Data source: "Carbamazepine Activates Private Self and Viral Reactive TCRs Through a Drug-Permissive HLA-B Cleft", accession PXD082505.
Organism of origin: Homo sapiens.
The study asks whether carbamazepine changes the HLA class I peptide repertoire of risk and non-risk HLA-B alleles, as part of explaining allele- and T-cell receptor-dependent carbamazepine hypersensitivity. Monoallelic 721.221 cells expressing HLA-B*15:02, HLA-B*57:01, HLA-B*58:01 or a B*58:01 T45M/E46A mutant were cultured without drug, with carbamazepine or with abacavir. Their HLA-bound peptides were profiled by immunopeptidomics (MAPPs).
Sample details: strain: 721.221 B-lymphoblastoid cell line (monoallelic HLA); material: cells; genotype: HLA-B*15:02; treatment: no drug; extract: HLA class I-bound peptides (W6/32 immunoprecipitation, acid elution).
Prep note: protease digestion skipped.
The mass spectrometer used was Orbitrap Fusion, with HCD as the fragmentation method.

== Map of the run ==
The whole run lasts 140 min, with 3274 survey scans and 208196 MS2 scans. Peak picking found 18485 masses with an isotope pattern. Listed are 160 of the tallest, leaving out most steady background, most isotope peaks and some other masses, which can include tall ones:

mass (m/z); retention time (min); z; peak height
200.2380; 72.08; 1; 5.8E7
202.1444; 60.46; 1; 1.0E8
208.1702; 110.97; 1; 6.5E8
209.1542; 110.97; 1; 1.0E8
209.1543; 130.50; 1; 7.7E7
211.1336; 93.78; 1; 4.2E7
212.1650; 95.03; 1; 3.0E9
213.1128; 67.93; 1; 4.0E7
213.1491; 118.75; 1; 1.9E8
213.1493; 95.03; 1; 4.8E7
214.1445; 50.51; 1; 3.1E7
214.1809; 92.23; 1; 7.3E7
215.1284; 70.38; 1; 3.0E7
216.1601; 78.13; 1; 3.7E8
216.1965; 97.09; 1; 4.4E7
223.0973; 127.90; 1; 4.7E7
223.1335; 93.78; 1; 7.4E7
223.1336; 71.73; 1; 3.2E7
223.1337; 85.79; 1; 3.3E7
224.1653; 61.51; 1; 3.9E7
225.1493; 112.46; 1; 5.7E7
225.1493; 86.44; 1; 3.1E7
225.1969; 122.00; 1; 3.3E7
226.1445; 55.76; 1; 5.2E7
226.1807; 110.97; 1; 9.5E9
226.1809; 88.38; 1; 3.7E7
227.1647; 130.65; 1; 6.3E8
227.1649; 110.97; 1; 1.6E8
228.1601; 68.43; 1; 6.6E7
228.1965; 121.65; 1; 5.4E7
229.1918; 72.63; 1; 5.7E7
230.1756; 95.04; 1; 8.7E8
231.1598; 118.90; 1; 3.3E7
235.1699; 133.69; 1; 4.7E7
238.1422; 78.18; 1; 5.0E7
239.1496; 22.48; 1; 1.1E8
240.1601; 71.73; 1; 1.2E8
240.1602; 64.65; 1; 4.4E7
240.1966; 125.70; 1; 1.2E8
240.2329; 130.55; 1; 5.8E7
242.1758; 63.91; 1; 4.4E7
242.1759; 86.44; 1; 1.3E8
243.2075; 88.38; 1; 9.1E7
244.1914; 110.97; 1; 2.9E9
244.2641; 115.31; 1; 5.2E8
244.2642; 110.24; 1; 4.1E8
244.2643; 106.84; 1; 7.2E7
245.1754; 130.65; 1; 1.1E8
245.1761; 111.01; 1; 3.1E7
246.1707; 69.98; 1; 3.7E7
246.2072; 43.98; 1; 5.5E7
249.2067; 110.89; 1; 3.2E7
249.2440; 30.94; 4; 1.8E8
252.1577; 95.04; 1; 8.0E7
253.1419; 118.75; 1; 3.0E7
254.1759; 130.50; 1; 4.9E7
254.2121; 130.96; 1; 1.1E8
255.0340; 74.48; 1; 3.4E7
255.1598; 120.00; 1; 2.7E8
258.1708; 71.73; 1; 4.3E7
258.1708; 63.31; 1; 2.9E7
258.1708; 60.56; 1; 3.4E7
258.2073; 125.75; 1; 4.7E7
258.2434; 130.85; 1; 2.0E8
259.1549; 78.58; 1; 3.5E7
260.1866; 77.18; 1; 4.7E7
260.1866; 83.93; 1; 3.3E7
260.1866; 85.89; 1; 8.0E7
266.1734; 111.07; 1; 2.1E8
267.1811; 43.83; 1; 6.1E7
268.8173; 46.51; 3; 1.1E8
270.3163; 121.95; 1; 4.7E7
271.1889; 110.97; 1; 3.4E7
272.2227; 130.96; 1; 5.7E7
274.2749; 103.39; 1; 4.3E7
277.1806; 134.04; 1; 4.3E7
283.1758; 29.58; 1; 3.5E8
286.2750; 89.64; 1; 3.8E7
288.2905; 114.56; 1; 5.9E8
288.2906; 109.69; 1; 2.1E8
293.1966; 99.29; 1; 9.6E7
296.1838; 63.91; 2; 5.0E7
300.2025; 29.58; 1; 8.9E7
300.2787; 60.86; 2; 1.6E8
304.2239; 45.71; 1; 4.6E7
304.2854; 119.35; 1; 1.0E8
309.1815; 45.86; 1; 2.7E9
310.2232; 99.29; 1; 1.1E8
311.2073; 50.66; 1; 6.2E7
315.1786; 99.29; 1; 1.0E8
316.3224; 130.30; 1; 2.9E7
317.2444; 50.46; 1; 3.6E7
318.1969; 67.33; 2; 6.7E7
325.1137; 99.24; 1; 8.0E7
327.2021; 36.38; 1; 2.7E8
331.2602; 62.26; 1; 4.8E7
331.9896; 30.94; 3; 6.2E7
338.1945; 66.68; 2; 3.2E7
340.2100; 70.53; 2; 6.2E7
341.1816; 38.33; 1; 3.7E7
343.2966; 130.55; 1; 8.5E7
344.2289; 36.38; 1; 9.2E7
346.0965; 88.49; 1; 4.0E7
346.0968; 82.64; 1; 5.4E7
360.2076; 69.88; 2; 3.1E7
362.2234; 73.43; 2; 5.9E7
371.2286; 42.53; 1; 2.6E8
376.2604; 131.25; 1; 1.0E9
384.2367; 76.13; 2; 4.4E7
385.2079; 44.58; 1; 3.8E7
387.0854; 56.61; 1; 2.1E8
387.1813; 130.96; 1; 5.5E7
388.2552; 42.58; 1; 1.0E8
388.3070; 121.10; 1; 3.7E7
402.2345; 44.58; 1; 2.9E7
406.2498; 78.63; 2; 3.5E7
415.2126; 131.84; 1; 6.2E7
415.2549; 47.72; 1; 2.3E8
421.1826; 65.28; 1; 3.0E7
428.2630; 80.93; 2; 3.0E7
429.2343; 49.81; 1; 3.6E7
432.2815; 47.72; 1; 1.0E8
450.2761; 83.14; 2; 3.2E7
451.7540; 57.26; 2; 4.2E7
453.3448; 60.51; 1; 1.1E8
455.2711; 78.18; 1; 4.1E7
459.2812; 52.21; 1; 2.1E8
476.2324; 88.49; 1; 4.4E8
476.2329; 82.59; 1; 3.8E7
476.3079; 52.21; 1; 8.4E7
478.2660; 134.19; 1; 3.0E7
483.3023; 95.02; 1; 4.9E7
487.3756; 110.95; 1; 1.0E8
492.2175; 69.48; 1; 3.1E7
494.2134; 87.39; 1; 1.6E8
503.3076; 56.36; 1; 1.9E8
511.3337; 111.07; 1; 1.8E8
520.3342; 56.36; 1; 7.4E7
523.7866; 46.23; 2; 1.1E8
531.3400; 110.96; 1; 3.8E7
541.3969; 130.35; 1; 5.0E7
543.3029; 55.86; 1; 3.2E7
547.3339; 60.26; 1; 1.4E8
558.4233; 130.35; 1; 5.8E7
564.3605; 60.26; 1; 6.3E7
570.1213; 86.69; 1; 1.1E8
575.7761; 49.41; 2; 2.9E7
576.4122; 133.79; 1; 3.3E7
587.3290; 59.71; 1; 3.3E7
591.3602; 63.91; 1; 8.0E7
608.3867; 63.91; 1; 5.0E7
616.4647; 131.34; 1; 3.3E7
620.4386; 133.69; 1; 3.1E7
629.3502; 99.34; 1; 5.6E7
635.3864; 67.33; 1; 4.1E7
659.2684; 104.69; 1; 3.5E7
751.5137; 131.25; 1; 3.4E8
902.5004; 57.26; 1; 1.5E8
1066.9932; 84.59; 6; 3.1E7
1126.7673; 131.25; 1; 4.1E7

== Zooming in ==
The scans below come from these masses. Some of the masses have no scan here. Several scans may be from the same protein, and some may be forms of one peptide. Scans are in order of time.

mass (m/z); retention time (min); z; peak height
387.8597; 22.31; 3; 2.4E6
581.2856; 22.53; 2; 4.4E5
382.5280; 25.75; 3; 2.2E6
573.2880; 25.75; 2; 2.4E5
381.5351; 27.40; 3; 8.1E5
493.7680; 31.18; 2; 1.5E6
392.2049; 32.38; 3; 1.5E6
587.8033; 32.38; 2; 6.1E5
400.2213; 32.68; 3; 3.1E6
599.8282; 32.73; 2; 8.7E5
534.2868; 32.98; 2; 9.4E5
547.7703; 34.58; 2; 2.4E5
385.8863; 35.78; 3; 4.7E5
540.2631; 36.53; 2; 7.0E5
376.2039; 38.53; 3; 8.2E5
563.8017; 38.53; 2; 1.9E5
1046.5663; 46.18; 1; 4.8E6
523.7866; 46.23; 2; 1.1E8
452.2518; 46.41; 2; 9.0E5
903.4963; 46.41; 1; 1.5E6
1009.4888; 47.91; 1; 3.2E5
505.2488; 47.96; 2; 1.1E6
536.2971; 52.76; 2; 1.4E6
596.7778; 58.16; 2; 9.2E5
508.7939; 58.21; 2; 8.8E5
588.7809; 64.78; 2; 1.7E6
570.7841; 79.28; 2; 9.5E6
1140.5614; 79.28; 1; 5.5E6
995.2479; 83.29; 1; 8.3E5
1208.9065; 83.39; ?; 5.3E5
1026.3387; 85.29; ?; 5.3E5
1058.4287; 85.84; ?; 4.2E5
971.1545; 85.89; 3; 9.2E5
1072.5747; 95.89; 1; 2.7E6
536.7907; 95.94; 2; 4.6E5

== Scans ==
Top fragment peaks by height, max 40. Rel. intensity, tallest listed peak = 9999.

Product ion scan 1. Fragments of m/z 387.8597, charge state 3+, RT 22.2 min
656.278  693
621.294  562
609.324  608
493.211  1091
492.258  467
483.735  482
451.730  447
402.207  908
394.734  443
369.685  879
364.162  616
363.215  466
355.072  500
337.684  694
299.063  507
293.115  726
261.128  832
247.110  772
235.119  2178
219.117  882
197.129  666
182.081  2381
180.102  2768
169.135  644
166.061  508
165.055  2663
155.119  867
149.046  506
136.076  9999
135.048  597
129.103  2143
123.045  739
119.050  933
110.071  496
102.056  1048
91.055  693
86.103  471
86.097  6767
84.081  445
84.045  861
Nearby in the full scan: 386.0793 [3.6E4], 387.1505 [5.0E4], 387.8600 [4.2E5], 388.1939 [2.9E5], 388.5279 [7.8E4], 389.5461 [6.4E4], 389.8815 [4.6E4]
Peptide call: IM[Oxidation]VKPHEEY
How sure: strong, 90%
Other candidates: none
Matched peaks: 84.045: imm(E-H2O), 84.081: imm(K-NH3), 86.097: imm(L/I), 102.056: imm(E), 110.071: imm(H), 136.076: imm(Y), 182.081: y1, 197.129: b2-CH4SO, 219.117: int(M[Oxidation]V-CO), 235.119: int(PH), 247.110: int(M[Oxidation]V), 261.128: b2, 293.115: y2-H2O, 363.215: int(KPH), 364.162: int(PHE), 492.258: int(KPHE), 656.278: y5-H2O

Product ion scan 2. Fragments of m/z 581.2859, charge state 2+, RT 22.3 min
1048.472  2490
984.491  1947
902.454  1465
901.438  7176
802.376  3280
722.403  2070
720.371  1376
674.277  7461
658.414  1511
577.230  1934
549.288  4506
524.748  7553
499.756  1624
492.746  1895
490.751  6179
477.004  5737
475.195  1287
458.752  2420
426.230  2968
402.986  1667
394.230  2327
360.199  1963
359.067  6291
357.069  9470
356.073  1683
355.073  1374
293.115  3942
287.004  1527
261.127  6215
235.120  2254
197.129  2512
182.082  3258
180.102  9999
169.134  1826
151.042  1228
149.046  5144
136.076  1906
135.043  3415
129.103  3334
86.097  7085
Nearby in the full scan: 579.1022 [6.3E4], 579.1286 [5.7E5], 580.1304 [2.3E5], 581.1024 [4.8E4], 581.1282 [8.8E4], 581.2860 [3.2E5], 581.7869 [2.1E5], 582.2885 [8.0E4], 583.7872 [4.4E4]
Peptide call: IM[Oxidation]VKPHEEY
How sure: very strong, 99%
Other candidates: none
Matched peaks: 86.097: imm(L/I), 136.076: imm(Y), 182.082: y1, 197.129: b2-CH4SO, 235.120: int(PH), 261.127: b2, 293.115: y2-H2O, 360.199: b3, 426.230: b7++, 490.751: b8++, 492.746: y8-CH4SO++, 524.748: y8++, 549.288: p-CH4SO++, 577.230: y4, 674.277: y5, 722.403: b6, 802.376: y6, 901.438: y7, 1048.472: y8

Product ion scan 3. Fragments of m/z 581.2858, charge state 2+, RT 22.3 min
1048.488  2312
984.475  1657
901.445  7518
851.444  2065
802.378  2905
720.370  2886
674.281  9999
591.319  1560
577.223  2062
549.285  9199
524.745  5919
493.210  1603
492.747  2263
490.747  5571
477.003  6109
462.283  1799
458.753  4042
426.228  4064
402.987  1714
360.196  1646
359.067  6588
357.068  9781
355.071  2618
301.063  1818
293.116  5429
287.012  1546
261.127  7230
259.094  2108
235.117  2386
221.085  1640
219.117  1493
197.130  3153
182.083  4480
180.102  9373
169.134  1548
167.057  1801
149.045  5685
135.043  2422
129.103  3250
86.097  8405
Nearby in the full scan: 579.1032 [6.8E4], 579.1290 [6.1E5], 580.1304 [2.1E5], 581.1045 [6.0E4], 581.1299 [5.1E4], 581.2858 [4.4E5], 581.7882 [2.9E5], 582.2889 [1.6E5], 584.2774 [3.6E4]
Same precursor as scan 2 and at about the same time. The peaks in common include scan 2's b8++, y1, y4, y5, y6, y7, y8 and y8++.
Peptide call: IM[Oxidation]VKPHEEY
How sure: very strong, 99%
Other candidates: none
Matched peaks: 86.097: imm(L/I), 182.083: y1, 197.130: b2-CH4SO, 259.094: int(EE), 261.127: b2, 293.116: y2-H2O, 360.196: b3, 426.228: b7++, 462.283: int(VKPH), 490.747: b8++, 492.747: y8-CH4SO++, 524.745: y8++, 549.285: p-CH4SO++, 577.223: y4, 674.281: y5, 802.378: y6, 851.444: b7, 901.445: y7, 1048.488: y8

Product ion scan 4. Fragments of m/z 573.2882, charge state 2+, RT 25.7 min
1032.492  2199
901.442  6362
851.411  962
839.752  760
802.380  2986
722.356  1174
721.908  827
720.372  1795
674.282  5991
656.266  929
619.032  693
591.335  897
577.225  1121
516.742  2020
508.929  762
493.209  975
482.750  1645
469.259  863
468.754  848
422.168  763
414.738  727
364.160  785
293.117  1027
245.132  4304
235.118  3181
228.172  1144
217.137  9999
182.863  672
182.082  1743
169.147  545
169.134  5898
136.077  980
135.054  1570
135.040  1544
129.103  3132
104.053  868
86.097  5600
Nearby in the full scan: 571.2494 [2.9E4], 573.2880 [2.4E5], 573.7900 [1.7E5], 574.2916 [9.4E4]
Compared with scan 3, the neutral mass is about 16.00 Da lighter. The peaks in common include that scan's y1, y4, y5, y6 and y7. Moved by the same mass, divided by the ion's charge: scan 3's b2 to 245.132, b8++ to 482.750, y8 to 1032.492, y8++ to 516.742.
Peptide call: IMVKPHEEY
How sure: very strong, 99%
Other candidates: none
Matched peaks: 86.097: imm(L/I), 104.053: imm(M), 136.077: imm(Y), 182.082: y1, 217.137: a2, 228.172: int(VK), 235.118: int(PH), 245.132: b2, 293.117: y2-H2O, 364.160: int(PHE), 482.750: b8++, 493.209: int(PHEE), 516.742: y8++, 577.225: y4, 656.266: y5-H2O, 674.282: y5, 802.380: y6, 901.442: y7, 1032.492: y8

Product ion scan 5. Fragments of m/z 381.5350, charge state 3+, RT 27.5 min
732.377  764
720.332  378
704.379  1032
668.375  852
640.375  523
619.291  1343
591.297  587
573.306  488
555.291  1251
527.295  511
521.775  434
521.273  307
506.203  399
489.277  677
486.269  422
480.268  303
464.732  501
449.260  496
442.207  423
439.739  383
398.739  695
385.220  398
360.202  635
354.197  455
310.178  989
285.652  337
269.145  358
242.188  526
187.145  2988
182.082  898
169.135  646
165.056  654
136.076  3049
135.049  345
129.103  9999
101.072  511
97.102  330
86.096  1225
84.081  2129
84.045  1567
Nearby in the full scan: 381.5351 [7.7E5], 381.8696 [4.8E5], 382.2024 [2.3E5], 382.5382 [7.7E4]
Peptide call: TLRDSM[Oxidation]LKY
How sure: very strong, 99%
Other candidates: none
Matched peaks: 84.081: imm(K-NH3), 86.096: imm(L/I), 136.076: imm(Y), 182.082: y1, 187.145: a2, 285.652: y4++, 310.178: y2, 360.202: p-CH4SO+++, 385.220: int(LRD), 464.732: y7++, 486.269: b4, 489.277: y8-CH4SO++, 506.203: int(RDSM[Oxidation]), 521.273: y8++, 555.291: b5-H2O, 573.306: b5, 720.332: b6

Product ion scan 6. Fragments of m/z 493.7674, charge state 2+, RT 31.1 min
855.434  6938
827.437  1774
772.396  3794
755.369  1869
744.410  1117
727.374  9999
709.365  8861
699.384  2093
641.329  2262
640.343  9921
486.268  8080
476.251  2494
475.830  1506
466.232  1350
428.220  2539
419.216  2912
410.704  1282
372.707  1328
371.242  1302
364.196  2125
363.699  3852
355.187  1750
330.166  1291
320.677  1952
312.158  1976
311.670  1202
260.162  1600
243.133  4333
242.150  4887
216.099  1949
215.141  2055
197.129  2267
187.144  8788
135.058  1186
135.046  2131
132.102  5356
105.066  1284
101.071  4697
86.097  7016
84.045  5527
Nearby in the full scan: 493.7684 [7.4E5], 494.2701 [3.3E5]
Peptide call: TLRDPGSQL
How sure: very strong, 99%
Other candidates: none
Matched peaks: 84.045: imm(Q-NH3), 86.097: imm(L/I), 101.071: imm(Q), 132.102: y1, 187.144: a2, 197.129: b2-H2O, 215.141: b2, 216.099: int(SQ), 242.150: y2-H2O, 243.133: y2-NH3, 260.162: y2, 311.670: b6-H2O++, 312.158: b6-NH3++, 320.677: b6++, 330.166: y3-NH3, 355.187: b7-H2O++, 364.196: b7++, 371.242: b3, 419.216: b8-H2O++, 428.220: b8++, 486.268: b4, 640.343: b6, 699.384: a7, 709.365: b7-H2O, 727.374: b7, 755.369: y7-NH3, 772.396: y7, 827.437: a8, 855.434: b8

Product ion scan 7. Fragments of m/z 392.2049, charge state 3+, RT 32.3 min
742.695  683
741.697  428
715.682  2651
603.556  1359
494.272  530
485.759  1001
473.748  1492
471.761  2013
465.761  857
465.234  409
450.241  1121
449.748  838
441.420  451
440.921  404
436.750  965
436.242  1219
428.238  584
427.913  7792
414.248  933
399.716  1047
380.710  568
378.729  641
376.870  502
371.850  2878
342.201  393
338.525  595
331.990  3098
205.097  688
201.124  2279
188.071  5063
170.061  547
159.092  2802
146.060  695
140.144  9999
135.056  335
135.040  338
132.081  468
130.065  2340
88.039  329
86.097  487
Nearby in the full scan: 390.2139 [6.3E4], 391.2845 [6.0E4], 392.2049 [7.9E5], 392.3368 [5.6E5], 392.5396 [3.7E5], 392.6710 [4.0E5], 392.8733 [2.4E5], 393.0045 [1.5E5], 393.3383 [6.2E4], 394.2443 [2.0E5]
Peptide call: DIRQERTAW
How sure: very strong, 98%
Other candidates: none
Matched peaks: 86.097: imm(L/I), 88.039: a1, 159.092: imm(W), 201.124: a2, 205.097: y1, 399.716: b6++, 450.241: b7++, 465.234: y7-NH3++, 473.748: y7++, 485.759: b8++

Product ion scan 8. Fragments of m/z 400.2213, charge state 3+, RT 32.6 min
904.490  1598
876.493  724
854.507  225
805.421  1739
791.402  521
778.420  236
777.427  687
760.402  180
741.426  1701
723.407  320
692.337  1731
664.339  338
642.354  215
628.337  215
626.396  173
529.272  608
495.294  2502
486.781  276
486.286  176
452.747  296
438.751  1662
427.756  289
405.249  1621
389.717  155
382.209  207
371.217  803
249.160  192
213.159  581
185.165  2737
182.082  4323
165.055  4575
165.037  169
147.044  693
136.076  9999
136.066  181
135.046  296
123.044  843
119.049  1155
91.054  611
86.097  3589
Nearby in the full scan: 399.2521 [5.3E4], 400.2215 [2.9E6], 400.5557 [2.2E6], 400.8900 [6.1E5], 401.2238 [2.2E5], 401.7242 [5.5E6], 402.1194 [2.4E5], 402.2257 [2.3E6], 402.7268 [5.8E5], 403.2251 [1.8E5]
Peptide call: LVKREDYLY
How sure: very strong, 98%
Other candidates: none
Matched peaks: 86.097: imm(L/I), 136.076: imm(Y), 182.082: y1, 185.165: a2, 213.159: b2, 371.217: b6++, 452.747: b7++, 529.272: int(KRED), 626.396: b5, 741.426: b6, 876.493: a7, 904.490: b7

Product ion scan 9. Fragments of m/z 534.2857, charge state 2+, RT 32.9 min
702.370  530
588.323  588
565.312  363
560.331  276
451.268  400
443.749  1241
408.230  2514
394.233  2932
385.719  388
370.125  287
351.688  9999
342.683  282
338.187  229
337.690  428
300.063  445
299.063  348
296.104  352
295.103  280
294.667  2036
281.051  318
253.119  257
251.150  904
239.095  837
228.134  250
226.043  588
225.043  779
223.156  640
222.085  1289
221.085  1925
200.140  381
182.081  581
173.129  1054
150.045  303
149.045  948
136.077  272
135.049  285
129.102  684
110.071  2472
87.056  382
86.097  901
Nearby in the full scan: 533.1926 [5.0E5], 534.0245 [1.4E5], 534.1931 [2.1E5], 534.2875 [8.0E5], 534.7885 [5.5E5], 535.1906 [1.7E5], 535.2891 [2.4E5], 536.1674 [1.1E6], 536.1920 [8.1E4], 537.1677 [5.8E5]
Peptide call: HLTVHNIAY
How sure: very strong, 98%
Other candidates: none
Matched peaks: 86.097: imm(L/I), 87.056: imm(N), 110.071: imm(H), 136.077: imm(Y), 182.081: y1, 200.140: int(NI-CO), 223.156: a2, 228.134: int(NI), 251.150: b2, 253.119: y2, 294.667: b5++, 342.683: b6-H2O++, 351.688: b6++, 408.230: b7++, 443.749: b8++, 451.268: b4, 560.331: a5, 588.323: b5, 702.370: b6

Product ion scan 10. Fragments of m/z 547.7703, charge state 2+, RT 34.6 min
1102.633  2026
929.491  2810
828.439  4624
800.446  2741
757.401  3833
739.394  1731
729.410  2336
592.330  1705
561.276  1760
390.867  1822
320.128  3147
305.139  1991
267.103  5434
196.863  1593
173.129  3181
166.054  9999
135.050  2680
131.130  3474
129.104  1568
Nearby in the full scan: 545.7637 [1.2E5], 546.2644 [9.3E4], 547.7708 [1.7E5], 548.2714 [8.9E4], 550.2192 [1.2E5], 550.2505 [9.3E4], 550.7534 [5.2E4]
Peptide call: EQRFPVATM[Oxidation]
How sure: strong, 90%
Other candidates: none
Matched peaks: 166.054: y1, 267.103: y2, 320.128: y3-H2O, 561.276: b4, 729.410: a6, 739.394: b6-H2O, 757.401: b6, 800.446: a7, 828.439: b7, 929.491: b8

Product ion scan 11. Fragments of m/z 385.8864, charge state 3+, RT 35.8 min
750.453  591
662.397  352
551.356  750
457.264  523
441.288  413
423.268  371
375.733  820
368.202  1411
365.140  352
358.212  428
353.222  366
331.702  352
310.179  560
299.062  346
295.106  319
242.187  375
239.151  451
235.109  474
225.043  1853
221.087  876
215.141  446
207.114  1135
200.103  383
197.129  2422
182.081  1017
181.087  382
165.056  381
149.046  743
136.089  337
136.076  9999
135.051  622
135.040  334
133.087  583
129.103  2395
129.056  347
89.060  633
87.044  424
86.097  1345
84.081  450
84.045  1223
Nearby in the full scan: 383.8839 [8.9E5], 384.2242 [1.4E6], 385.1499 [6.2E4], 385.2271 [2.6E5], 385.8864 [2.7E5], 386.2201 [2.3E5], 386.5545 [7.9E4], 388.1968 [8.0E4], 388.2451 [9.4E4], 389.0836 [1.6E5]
Peptide call: ELYAQKLKY
How sure: very strong, 99%
Other candidates: none
Matched peaks: 84.045: imm(E-H2O), 84.081: imm(K-NH3), 86.097: imm(L/I), 136.076: imm(Y), 182.081: y1, 200.103: int(AQ), 207.114: int(YA-CO), 215.141: a2, 235.109: int(YA), 242.187: int(KL), 310.179: y2, 331.702: y5-NH3++, 375.733: y6++, 423.268: y3, 441.288: int(AQKL), 457.264: y7++, 551.356: y4, 662.397: y5-NH3, 750.453: y6

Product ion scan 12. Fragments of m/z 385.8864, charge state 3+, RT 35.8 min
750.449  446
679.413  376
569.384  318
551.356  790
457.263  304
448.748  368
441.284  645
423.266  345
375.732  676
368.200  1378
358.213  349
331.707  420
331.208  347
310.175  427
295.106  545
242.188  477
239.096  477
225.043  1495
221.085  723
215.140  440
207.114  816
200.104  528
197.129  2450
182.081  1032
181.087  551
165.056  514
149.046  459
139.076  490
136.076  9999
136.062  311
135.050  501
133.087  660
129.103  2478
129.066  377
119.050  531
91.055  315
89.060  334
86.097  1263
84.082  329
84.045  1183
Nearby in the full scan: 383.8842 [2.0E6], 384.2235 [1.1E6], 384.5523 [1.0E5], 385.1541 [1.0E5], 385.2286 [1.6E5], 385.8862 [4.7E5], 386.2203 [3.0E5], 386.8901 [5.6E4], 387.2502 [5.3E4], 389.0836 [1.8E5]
Same precursor as scan 11 and at about the same time. Shared peaks include scan 11's y1, y2, y3, y4, y6, y6++ and y7++.
Peptide call: ELYAQKLKY
How sure: very strong, 99%
Other candidates: none
Matched peaks: 84.045: imm(E-H2O), 84.082: imm(K-NH3), 86.097: imm(L/I), 136.076: imm(Y), 182.081: y1, 200.104: int(AQ), 215.140: a2, 242.188: int(KL), 310.175: y2, 375.732: y6++, 423.266: y3, 441.284: int(AQKL), 448.748: y7-NH3++, 457.263: y7++, 551.356: y4, 679.413: y5, 750.449: y6

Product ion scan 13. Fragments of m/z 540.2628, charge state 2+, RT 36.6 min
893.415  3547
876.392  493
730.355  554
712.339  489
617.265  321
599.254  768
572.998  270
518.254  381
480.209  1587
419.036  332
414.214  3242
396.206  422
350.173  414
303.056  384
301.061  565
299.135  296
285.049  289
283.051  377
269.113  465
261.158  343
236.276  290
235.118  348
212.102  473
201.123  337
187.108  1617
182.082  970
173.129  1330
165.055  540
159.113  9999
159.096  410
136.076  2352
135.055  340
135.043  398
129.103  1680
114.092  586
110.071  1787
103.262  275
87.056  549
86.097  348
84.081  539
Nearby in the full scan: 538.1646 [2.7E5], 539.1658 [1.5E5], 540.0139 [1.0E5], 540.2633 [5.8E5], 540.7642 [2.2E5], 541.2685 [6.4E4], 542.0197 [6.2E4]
Peptide call: SVYLHPNSY
How sure: very strong, 99%
Other candidates: none
Matched peaks: 86.097: imm(L/I), 87.056: imm(N), 110.071: imm(H), 136.076: imm(Y), 159.113: a2, 182.082: y1, 187.108: b2, 212.102: int(PN), 235.118: int(HP), 269.113: y2, 299.135: int(PNS), 350.173: b3, 414.214: int(YLH), 480.209: y4, 599.254: y5-H2O, 617.265: y5, 712.339: y6-H2O, 730.355: y6, 876.392: y7-NH3, 893.415: y7

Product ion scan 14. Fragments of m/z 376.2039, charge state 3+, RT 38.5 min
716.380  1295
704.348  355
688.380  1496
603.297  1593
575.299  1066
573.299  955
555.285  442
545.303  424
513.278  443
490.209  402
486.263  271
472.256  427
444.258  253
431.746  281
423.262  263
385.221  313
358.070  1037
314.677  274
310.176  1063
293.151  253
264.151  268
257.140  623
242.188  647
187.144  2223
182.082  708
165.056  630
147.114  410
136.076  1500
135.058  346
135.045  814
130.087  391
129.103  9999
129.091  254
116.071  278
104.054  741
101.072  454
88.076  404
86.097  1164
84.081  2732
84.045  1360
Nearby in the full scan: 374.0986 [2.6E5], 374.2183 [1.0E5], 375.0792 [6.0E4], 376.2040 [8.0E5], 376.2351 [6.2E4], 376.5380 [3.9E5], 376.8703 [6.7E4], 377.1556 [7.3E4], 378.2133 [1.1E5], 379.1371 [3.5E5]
Compared with scan 5, this peptide measures about 15.99 Da lighter. Recurring here: scan 5's b4, b5, y1 and y2. Moved by the same mass, divided by the ion's charge: scan 5's b6 to 704.348, y8++ to 513.278.
Peptide call: TLRDSMLKY
How sure: very strong, 99%
Other candidates: none
Matched peaks: 84.081: imm(K-NH3), 86.097: imm(L/I), 104.054: imm(M), 136.076: imm(Y), 182.082: y1, 187.144: a2, 293.151: y2-NH3, 310.176: y2, 385.221: int(LRD), 423.262: y3, 472.256: int(LRDS), 486.263: b4, 490.209: int(RDSM), 513.278: y8++, 545.303: a5, 555.285: b5-H2O, 573.299: b5, 704.348: b6

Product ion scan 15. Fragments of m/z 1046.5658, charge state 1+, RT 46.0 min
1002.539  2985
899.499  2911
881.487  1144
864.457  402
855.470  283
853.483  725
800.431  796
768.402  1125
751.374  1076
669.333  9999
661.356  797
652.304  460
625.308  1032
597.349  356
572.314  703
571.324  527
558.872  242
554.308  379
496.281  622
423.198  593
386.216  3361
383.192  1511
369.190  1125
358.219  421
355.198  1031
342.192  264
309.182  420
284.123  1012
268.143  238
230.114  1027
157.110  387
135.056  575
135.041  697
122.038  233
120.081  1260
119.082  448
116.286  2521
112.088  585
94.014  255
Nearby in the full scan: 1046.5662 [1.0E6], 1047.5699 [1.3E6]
Peptide call: TQRPADVIF
How sure: very strong, 99%
Other candidates: none
Matched peaks: 112.088: imm(R-NH3), 120.081: imm(F), 230.114: b2, 284.123: int(PAD), 358.219: a3, 383.192: int(PADV), 386.216: b3, 496.281: int(PADVI), 554.308: b5, 652.304: b6-NH3, 661.356: y6, 669.333: b6, 751.374: b7-NH3, 768.402: b7, 800.431: y7-NH3, 864.457: b8-NH3, 881.487: b8

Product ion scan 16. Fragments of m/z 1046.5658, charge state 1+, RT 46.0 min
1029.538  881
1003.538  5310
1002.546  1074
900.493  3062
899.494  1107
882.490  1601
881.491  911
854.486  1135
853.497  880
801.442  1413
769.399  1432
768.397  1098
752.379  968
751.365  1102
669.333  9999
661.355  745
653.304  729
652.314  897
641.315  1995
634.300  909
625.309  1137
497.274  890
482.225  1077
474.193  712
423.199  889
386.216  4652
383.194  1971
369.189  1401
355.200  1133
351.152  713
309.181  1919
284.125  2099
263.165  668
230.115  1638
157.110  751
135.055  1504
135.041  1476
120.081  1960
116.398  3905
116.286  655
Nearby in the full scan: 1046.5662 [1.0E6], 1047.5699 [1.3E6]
The same precursor as scan 15 and at about the same time. The peaks in common include that scan's b2, b3, b6, b7, b8 and y6.
Peptide call: TQRPADVIF
How sure: very strong, 98%
Other candidates: none
Matched peaks: 120.081: imm(F), 230.115: b2, 284.125: int(PAD), 383.194: int(PADV), 386.216: b3, 652.314: b6-NH3, 661.355: y6, 669.333: b6, 751.365: b7-NH3, 768.397: b7, 853.497: a8, 881.491: b8, 1029.538: p-NH3

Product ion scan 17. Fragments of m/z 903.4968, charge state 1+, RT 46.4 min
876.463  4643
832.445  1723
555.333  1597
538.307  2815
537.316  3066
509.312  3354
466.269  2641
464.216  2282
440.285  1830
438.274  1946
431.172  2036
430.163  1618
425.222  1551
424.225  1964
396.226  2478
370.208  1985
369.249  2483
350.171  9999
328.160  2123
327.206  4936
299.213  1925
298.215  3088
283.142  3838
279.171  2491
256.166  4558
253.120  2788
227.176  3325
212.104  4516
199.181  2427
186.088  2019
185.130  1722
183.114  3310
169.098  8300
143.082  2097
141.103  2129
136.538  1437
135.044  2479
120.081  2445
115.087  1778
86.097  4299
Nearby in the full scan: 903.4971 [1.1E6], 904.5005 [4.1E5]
Peptide call: ILAAANPAY
How sure: very strong, 99%
Other candidates: none
Matched peaks: 86.097: imm(L/I), 199.181: a2, 227.176: b2, 253.120: y2, 256.166: int(LAA), 283.142: int(ANP), 298.215: b3, 327.206: int(LAAA), 328.160: int(AAAN), 350.171: y3, 369.249: b4, 440.285: b5, 464.216: y4

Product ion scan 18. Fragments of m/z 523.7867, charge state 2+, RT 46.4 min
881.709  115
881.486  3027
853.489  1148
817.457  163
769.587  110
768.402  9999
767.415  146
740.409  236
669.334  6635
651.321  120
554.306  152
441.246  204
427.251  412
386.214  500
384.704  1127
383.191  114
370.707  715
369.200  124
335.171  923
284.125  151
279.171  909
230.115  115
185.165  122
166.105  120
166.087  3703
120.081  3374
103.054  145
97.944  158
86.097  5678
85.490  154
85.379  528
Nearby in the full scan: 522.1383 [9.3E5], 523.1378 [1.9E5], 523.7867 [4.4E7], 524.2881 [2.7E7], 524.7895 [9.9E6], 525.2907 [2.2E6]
The same neutral mass as scan 15, in a different charge state and at about the same time. Shared peaks include that scan's b2, b3, b5, b6, b7 and b8.
Peptide call: TQRPADVIF
How sure: very strong, 99%
Other candidates: none
Matched peaks: 86.097: imm(L/I), 120.081: imm(F), 166.087: y1, 230.115: b2, 279.171: y2, 284.125: int(PAD), 335.171: b6++, 383.191: int(PADV), 384.704: b7++, 386.214: b3, 441.246: b8++, 554.306: b5, 651.321: b6-H2O, 669.334: b6, 740.409: a7, 768.402: b7, 817.457: y7, 853.489: a8, 881.486: b8

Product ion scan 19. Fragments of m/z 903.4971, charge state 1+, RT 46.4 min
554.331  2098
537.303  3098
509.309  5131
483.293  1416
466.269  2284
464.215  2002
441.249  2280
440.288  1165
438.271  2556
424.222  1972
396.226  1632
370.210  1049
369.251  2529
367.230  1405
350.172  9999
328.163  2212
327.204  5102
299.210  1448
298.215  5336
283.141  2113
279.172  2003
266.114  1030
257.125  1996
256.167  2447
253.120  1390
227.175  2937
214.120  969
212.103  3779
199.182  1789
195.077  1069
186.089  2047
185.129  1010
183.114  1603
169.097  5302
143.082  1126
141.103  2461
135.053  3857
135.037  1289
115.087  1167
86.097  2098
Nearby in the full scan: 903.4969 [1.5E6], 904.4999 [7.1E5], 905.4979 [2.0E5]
The same precursor as scan 17 and at about the same time. Recurring here: scan 17's b2, b3, b4, b5, y2, y3 and y4.
Peptide call: ILAAANPAY
How sure: very strong, 99%
Other candidates: none
Matched peaks: 86.097: imm(L/I), 199.182: a2, 214.120: int(AAA), 227.175: b2, 253.120: y2, 256.167: int(LAA), 257.125: int(AAN), 283.141: int(ANP), 298.215: b3, 327.204: int(LAAA), 328.163: int(AAAN), 350.172: y3, 369.251: b4, 440.288: b5, 464.215: y4, 537.303: b6-NH3, 554.331: b6

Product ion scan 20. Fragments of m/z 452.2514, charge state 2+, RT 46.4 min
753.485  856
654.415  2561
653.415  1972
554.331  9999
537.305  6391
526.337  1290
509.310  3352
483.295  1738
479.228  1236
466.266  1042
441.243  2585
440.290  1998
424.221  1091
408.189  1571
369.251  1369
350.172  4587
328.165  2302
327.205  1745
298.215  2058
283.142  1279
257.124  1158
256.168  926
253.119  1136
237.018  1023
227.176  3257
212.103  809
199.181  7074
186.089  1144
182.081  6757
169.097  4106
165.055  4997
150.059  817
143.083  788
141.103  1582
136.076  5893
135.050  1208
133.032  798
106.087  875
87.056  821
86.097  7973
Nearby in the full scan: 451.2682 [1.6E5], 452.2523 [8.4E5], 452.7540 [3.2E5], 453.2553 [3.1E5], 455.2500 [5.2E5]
The same neutral mass as scan 17, at another charge and at about the same time. The peaks in common include that scan's b2, b3, b4, b5, y2 and y3.
Peptide call: ILAAANPAY
How sure: very strong, 99%
Other candidates: none
Matched peaks: 86.097: imm(L/I), 87.056: imm(N), 136.076: imm(Y), 141.103: int(PA-CO), 143.083: int(AA), 169.097: int(PA), 182.081: y1, 186.089: int(AN), 199.181: a2, 212.103: int(NP), 227.176: b2, 253.119: y2, 256.168: int(LAA), 257.124: int(AAN), 283.142: int(ANP), 298.215: b3, 327.205: int(LAAA), 328.165: int(AAAN), 350.172: y3, 369.251: b4, 440.290: b5, 526.337: a6, 537.305: b6-NH3, 554.331: b6

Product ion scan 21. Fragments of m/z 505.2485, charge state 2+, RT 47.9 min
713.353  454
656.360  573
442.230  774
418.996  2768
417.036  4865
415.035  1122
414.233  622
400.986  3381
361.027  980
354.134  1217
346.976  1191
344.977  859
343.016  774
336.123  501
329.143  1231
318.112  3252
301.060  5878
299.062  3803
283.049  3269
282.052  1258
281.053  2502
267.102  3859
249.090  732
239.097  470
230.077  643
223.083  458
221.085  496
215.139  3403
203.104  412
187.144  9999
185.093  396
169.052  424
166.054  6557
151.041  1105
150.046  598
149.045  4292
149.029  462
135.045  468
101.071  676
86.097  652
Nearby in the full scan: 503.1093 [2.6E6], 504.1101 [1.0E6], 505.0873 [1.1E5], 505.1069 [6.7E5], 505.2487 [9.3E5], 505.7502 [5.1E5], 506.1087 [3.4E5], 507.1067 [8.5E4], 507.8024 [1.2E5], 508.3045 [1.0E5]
Peptide call: TLVDNISTM[Oxidation]
How sure: very strong, 99%
Other candidates: none
Matched peaks: 86.097: imm(L/I), 166.054: y1, 187.144: a2, 203.104: y2-CH4SO, 215.139: b2, 249.090: y2-H2O, 267.102: y2, 336.123: y3-H2O, 354.134: y3, 442.230: int(LVDN), 656.360: b6

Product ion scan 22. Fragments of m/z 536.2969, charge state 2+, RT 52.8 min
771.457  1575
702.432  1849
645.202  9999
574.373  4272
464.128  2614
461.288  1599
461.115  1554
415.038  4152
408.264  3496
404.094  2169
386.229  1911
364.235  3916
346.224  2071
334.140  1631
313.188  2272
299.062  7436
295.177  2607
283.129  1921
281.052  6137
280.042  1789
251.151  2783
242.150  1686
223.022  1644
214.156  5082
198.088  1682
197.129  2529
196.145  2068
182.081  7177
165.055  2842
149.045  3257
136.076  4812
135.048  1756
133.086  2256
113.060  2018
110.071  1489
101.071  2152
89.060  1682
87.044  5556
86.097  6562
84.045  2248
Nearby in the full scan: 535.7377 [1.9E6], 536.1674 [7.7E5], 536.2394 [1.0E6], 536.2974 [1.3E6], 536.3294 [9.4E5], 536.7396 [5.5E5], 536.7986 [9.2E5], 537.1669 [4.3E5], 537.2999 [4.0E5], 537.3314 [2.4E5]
Peptide call: HLLPIQSTY
How sure: very strong, 99%
Other candidates: none
Matched peaks: 84.045: imm(Q-NH3), 86.097: imm(L/I), 101.071: imm(Q), 110.071: imm(H), 136.076: imm(Y), 182.081: y1, 251.151: b2, 283.129: y2, 346.224: b3-H2O, 364.235: b3, 386.229: b7-H2O++, 461.288: b4, 574.373: b5, 702.432: b6, 771.457: b7-H2O

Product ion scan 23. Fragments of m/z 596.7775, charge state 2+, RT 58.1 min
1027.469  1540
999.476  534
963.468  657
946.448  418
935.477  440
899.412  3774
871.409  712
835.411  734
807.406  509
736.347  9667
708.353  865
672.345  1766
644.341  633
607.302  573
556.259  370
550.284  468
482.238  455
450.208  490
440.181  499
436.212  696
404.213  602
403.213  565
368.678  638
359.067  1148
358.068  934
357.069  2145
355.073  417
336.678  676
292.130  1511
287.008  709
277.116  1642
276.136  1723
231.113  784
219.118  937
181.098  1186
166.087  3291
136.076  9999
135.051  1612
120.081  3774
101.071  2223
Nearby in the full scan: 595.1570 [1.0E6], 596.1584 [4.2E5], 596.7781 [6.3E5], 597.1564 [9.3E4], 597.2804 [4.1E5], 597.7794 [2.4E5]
Peptide call: M[Oxidation]VRFGEYQF
How sure: very strong, 99%
Other candidates: none
Matched peaks: 101.071: imm(Q), 120.081: imm(F), 136.076: imm(Y), 166.087: y1, 219.118: a2, 276.136: y2-H2O, 277.116: y2-NH3, 292.130: int(YQ), 368.678: b6++, 403.213: b3, 440.181: y3-NH3, 450.208: b7++, 550.284: b4, 607.302: b5, 672.345: b6-CH4SO, 708.353: a6, 736.347: b6, 835.411: b7-CH4SO, 899.412: b7, 946.448: y7, 963.468: b8-CH4SO, 999.476: a8, 1027.469: b8

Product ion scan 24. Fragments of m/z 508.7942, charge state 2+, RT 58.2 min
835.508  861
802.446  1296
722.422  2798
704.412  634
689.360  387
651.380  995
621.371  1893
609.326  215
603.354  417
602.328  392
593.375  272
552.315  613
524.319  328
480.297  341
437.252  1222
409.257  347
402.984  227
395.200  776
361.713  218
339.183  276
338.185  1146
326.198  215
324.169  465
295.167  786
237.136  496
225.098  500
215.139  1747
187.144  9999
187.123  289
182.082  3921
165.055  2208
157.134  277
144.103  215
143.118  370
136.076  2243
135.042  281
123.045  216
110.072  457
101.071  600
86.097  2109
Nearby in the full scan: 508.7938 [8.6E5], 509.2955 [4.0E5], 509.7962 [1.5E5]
Peptide call: TLLSHVALY
How sure: very strong, 99%
Other candidates: none
Matched peaks: 86.097: imm(L/I), 110.072: imm(H), 136.076: imm(Y), 182.082: y1, 187.144: a2, 215.139: b2, 225.098: int(SH), 237.136: int(HV), 295.167: y2, 324.169: int(SHV), 326.198: b6++, 338.185: int(LSH), 361.713: b7++, 409.257: b8-H2O++, 437.252: int(LSHV), 524.319: a5, 552.315: b5, 602.328: y5, 651.380: b6, 689.360: y6, 704.412: b7-H2O, 722.422: b7, 802.446: y7, 835.508: b8

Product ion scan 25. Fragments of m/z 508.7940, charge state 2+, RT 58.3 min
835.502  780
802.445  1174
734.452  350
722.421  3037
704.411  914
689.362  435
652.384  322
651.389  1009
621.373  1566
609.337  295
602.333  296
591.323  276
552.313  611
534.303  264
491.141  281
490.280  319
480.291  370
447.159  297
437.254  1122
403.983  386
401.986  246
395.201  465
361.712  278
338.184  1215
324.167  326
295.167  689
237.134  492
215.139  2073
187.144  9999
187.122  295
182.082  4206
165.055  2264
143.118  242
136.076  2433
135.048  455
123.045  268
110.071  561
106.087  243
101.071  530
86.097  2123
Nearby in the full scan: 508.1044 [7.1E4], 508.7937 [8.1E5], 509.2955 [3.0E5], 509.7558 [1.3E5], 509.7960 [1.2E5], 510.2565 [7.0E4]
Same precursor as scan 24 and at about the same time. The peaks in common include that scan's b7, b7++, b8, y1, y2, y5, y6 and y7.
Peptide call: TLLSHVALY
How sure: very strong, 99%
Other candidates: none
Matched peaks: 86.097: imm(L/I), 110.071: imm(H), 136.076: imm(Y), 182.082: y1, 187.144: a2, 215.139: b2, 237.134: int(HV), 295.167: y2, 324.167: int(SHV), 338.184: int(LSH), 361.712: b7++, 437.254: int(LSHV), 534.303: b5-H2O, 552.313: b5, 602.333: y5, 651.389: b6, 689.362: y6, 704.411: b7-H2O, 722.421: b7, 802.445: y7, 835.502: b8

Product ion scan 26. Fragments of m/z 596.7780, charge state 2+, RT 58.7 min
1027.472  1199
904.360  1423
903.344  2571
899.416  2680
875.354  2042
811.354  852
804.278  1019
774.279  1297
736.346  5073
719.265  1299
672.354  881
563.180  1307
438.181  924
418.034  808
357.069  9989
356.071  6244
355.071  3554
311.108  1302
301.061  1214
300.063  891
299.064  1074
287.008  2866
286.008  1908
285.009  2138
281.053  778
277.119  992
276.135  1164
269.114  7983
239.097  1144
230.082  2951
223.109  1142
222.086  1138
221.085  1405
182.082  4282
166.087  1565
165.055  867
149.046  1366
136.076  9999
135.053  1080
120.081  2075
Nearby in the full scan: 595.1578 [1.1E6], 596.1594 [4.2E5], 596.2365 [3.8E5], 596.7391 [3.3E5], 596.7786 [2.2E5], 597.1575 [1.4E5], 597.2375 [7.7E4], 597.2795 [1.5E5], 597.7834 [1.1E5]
Same precursor as scan 23. Recurring here: that scan's b6, b7, b8 and y1.
Peptide call: M[Oxidation]VRFGEYQF
How sure: strong, 90%
Other candidates: none
Matched peaks: 120.081: imm(F), 136.076: imm(Y), 166.087: y1, 276.135: y2-H2O, 277.119: y2-NH3, 736.346: b6, 899.416: b7, 1027.472: b8

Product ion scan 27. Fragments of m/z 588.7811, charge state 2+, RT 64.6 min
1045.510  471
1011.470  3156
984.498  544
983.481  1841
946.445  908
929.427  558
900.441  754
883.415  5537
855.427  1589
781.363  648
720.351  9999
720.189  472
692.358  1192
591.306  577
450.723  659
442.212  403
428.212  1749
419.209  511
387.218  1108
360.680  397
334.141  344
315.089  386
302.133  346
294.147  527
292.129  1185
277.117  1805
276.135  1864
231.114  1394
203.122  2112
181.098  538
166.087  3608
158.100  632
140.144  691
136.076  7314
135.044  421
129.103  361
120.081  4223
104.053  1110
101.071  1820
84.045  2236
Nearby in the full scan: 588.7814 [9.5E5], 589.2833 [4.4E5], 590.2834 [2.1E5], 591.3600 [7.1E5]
Compared with scan 23, this peptide measures about 15.99 Da lighter. The peaks in common include that scan's y1 and y7. Moved by the same mass, divided by the ion's charge: scan 23's b3 to 387.218, b5 to 591.306, b6 to 720.351, b6++ to 360.680, b7 to 883.415.
Peptide call: MVRFGEYQF
How sure: very strong, 99%
Other candidates: none
Matched peaks: 84.045: imm(E-H2O), 101.071: imm(Q), 104.053: imm(M), 120.081: imm(F), 136.076: imm(Y), 166.087: y1, 203.122: a2, 231.114: b2, 276.135: y2-H2O, 277.117: y2-NH3, 292.129: int(YQ), 294.147: y2, 334.141: int(FGE), 360.680: b6++, 387.218: b3, 442.212: b7++, 591.306: b5, 692.358: a6, 720.351: b6, 883.415: b7, 929.427: y7-NH3, 946.445: y7, 983.481: a8, 1011.470: b8, 1045.510: y8

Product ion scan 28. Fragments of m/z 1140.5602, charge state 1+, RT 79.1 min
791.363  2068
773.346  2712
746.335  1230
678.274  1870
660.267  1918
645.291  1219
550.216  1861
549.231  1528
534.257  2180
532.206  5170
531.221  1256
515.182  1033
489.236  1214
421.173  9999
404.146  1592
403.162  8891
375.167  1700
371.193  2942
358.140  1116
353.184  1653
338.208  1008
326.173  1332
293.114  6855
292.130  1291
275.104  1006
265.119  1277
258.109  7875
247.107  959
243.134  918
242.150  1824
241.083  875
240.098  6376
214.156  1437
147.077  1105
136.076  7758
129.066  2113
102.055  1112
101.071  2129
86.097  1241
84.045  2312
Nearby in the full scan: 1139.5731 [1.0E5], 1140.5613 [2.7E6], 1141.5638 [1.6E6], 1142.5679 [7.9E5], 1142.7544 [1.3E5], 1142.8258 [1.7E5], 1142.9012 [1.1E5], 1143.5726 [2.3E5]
Peptide call: EQYEQILAF
How sure: very strong, 98%
Other candidates: none
Matched peaks: 84.045: imm(E-H2O), 86.097: imm(L/I), 101.071: imm(Q), 102.055: a1, 136.076: imm(Y), 214.156: int(QI-CO), 242.150: int(QI), 258.109: b2, 265.119: int(YE-CO), 275.104: int(YE-H2O), 292.130: int(QY), 293.114: int(YE), 353.184: int(EQI-H2O), 371.193: int(EQI), 421.173: b3, 532.206: b4-H2O, 534.257: int(YEQI), 549.231: int(QYEQ), 550.216: b4, 660.267: b5-H2O, 678.274: b5, 773.346: b6-H2O, 791.363: b6

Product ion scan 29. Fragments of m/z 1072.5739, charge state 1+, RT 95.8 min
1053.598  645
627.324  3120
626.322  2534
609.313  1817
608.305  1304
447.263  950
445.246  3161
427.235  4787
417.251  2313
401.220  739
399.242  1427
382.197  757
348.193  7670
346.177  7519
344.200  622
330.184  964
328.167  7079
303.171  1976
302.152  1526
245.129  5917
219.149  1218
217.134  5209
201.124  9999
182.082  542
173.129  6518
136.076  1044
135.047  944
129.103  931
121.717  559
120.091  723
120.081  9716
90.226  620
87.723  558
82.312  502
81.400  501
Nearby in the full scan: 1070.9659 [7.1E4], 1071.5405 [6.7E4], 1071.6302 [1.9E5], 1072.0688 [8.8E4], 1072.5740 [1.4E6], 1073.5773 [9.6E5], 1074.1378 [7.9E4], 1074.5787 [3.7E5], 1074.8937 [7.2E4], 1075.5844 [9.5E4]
Peptide call: SLFVPFTVY
How sure: very strong, 98%
Other candidates: none
Matched peaks: 120.081: imm(F), 136.076: imm(Y), 173.129: a2, 182.082: y1, 201.124: b2, 217.134: int(PF-CO), 245.129: int(PF), 328.167: int(PFT-H2O), 344.200: int(FVP), 346.177: int(PFT), 348.193: b3, 382.197: y3, 445.246: int(VPFT), 447.263: b4, 608.305: y5-H2O, 626.322: y5

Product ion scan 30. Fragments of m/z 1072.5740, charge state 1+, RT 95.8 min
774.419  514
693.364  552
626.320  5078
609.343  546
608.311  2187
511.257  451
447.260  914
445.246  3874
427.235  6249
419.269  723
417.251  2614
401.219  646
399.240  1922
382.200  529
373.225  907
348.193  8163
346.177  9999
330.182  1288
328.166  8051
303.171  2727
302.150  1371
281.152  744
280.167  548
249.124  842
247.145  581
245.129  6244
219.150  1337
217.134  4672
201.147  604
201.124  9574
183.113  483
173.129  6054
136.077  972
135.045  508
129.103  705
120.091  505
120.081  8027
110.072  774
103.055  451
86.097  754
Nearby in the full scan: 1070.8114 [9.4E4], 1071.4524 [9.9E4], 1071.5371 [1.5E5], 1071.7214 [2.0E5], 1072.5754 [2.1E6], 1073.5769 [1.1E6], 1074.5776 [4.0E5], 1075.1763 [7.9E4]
The same precursor as scan 29 and at about the same time. The peaks in common include scan 29's b2, b3, b4, y3 and y5.
Peptide call: SLFVPFTVY
How sure: very strong, 98%
Other candidates: none
Matched peaks: 86.097: imm(L/I), 120.081: imm(F), 136.077: imm(Y), 173.129: a2, 201.124: b2, 217.134: int(PF-CO), 219.150: int(FV-CO), 245.129: int(PF), 247.145: int(FV), 249.124: int(FT), 281.152: y2, 328.166: int(PFT-H2O), 346.177: int(PFT), 348.193: b3, 382.200: y3, 419.269: a4, 445.246: int(VPFT), 447.260: b4, 511.257: y4-H2O, 608.311: y5-H2O, 626.320: y5, 774.419: b7-H2O

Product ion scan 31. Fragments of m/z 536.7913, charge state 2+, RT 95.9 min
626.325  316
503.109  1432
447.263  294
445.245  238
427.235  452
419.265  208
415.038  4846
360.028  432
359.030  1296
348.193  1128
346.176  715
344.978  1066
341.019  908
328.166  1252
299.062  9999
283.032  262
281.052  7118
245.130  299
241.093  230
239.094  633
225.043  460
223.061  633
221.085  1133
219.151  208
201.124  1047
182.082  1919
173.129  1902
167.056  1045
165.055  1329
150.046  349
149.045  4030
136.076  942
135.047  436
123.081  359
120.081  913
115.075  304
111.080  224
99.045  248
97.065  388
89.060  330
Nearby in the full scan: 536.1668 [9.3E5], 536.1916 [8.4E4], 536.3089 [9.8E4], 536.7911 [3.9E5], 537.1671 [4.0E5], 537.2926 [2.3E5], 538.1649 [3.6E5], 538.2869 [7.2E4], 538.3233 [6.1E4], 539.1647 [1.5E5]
Same neutral mass as scan 30, in a different charge state and at about the same time. Recurring here: scan 30's b2, b3, b4 and y5.
Peptide call: SLFVPFTVY
How sure: strong, 95%
Other candidates: none
Matched peaks: 120.081: imm(F), 136.076: imm(Y), 173.129: a2, 182.082: y1, 201.124: b2, 348.193: b3, 419.265: a4, 447.263: b4, 626.325: y5

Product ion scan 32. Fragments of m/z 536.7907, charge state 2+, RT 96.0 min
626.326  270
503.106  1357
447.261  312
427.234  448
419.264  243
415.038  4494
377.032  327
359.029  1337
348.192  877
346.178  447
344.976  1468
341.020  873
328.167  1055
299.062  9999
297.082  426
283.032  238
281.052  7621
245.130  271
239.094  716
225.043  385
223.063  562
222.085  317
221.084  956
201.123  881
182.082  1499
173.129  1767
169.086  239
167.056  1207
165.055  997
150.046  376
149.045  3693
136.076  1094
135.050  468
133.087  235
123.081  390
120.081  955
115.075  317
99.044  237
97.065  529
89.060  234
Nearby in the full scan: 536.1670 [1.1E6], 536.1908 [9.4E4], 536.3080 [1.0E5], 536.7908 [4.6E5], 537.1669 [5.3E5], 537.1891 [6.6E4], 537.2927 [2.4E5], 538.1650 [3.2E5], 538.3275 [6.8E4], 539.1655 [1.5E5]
The same neutral mass as scan 30, at another charge and at about the same time. The peaks in common include scan 30's b2, b3, b4 and y5.
Peptide call: SLFVPFTVY
How sure: strong, 95%
Other candidates: none
Matched peaks: 120.081: imm(F), 136.076: imm(Y), 173.129: a2, 182.082: y1, 201.123: b2, 348.192: b3, 419.264: a4, 447.261: b4, 626.326: y5

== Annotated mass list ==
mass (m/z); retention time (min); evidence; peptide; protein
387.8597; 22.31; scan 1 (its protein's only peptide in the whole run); IM[Oxidation]VKPHEEY; NHP2 (rests on one peptide)
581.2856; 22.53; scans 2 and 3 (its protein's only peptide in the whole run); IM[Oxidation]VKPHEEY; NHP2 (rests on one peptide)
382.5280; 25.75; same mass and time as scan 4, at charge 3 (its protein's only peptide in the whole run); IMVKPHEEY; NHP2 (rests on one peptide)
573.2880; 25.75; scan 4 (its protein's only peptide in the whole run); IMVKPHEEY; NHP2 (rests on one peptide)
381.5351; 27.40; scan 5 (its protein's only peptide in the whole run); TLRDSM[Oxidation]LKY; HAX1 (rests on one peptide)
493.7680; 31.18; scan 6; TLRDPGSQL; IGF2R
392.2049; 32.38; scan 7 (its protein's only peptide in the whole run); DIRQERTAW; TRIM22 (rests on one peptide)
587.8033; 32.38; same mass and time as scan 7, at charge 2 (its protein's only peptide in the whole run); DIRQERTAW; TRIM22 (rests on one peptide)
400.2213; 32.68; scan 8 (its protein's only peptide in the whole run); LVKREDYLY; NDUFC2 (or a close relative) (rests on one peptide)
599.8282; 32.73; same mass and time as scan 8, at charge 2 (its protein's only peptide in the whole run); LVKREDYLY; NDUFC2 (or a close relative) (rests on one peptide)
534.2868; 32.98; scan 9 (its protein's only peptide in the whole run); HLTVHNIAY; QTRT1 (rests on one peptide)
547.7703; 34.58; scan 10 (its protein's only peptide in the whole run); EQRFPVATM[Oxidation]; RIF1 (rests on one peptide)
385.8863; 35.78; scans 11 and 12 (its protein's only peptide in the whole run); ELYAQKLKY; TPM3 (or a close relative) (rests on one peptide)
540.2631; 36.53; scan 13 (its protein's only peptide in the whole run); SVYLHPNSY; HDAC6 (rests on one peptide)
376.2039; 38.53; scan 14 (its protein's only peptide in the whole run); TLRDSMLKY; HAX1 (rests on one peptide)
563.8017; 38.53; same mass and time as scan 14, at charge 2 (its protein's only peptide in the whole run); TLRDSMLKY; HAX1 (rests on one peptide)
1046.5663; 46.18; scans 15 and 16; TQRPADVIF; MCM7
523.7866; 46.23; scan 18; TQRPADVIF; MCM7
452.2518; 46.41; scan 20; ILAAANPAY; MCM7
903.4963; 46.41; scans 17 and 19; ILAAANPAY; MCM7
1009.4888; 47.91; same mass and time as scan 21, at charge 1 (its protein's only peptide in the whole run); TLVDNISTM[Oxidation]; ACOT13 (rests on one peptide)
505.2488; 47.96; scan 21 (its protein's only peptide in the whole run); TLVDNISTM[Oxidation]; ACOT13 (rests on one peptide)
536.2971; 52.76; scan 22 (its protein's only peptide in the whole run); HLLPIQSTY; NKTR (rests on one peptide)
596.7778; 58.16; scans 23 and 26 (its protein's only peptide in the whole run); M[Oxidation]VRFGEYQF; TIFA (rests on one peptide)
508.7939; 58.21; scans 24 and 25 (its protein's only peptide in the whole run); TLLSHVALY; URB2 (rests on one peptide)
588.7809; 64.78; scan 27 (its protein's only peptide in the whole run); MVRFGEYQF; TIFA (rests on one peptide)
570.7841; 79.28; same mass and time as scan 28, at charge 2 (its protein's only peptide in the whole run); EQYEQILAF; EIF2S3B (or a close relative) (rests on one peptide)
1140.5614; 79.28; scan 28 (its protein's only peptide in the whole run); EQYEQILAF; EIF2S3B (or a close relative) (rests on one peptide)
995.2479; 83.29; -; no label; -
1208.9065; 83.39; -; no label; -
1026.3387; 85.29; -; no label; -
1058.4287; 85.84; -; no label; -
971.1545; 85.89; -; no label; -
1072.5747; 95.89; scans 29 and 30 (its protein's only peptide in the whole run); SLFVPFTVY; AUP1 (rests on one peptide)
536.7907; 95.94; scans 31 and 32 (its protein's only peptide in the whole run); SLFVPFTVY; AUP1 (rests on one peptide)

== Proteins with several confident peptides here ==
- Scans 15, 16, 17, 18, 19 and 20: 2 peptides of DNA replication licensing factor MCM7 (MCM7, P33993). These scans cover residues 484-492 and 654-662 of its 719 residues.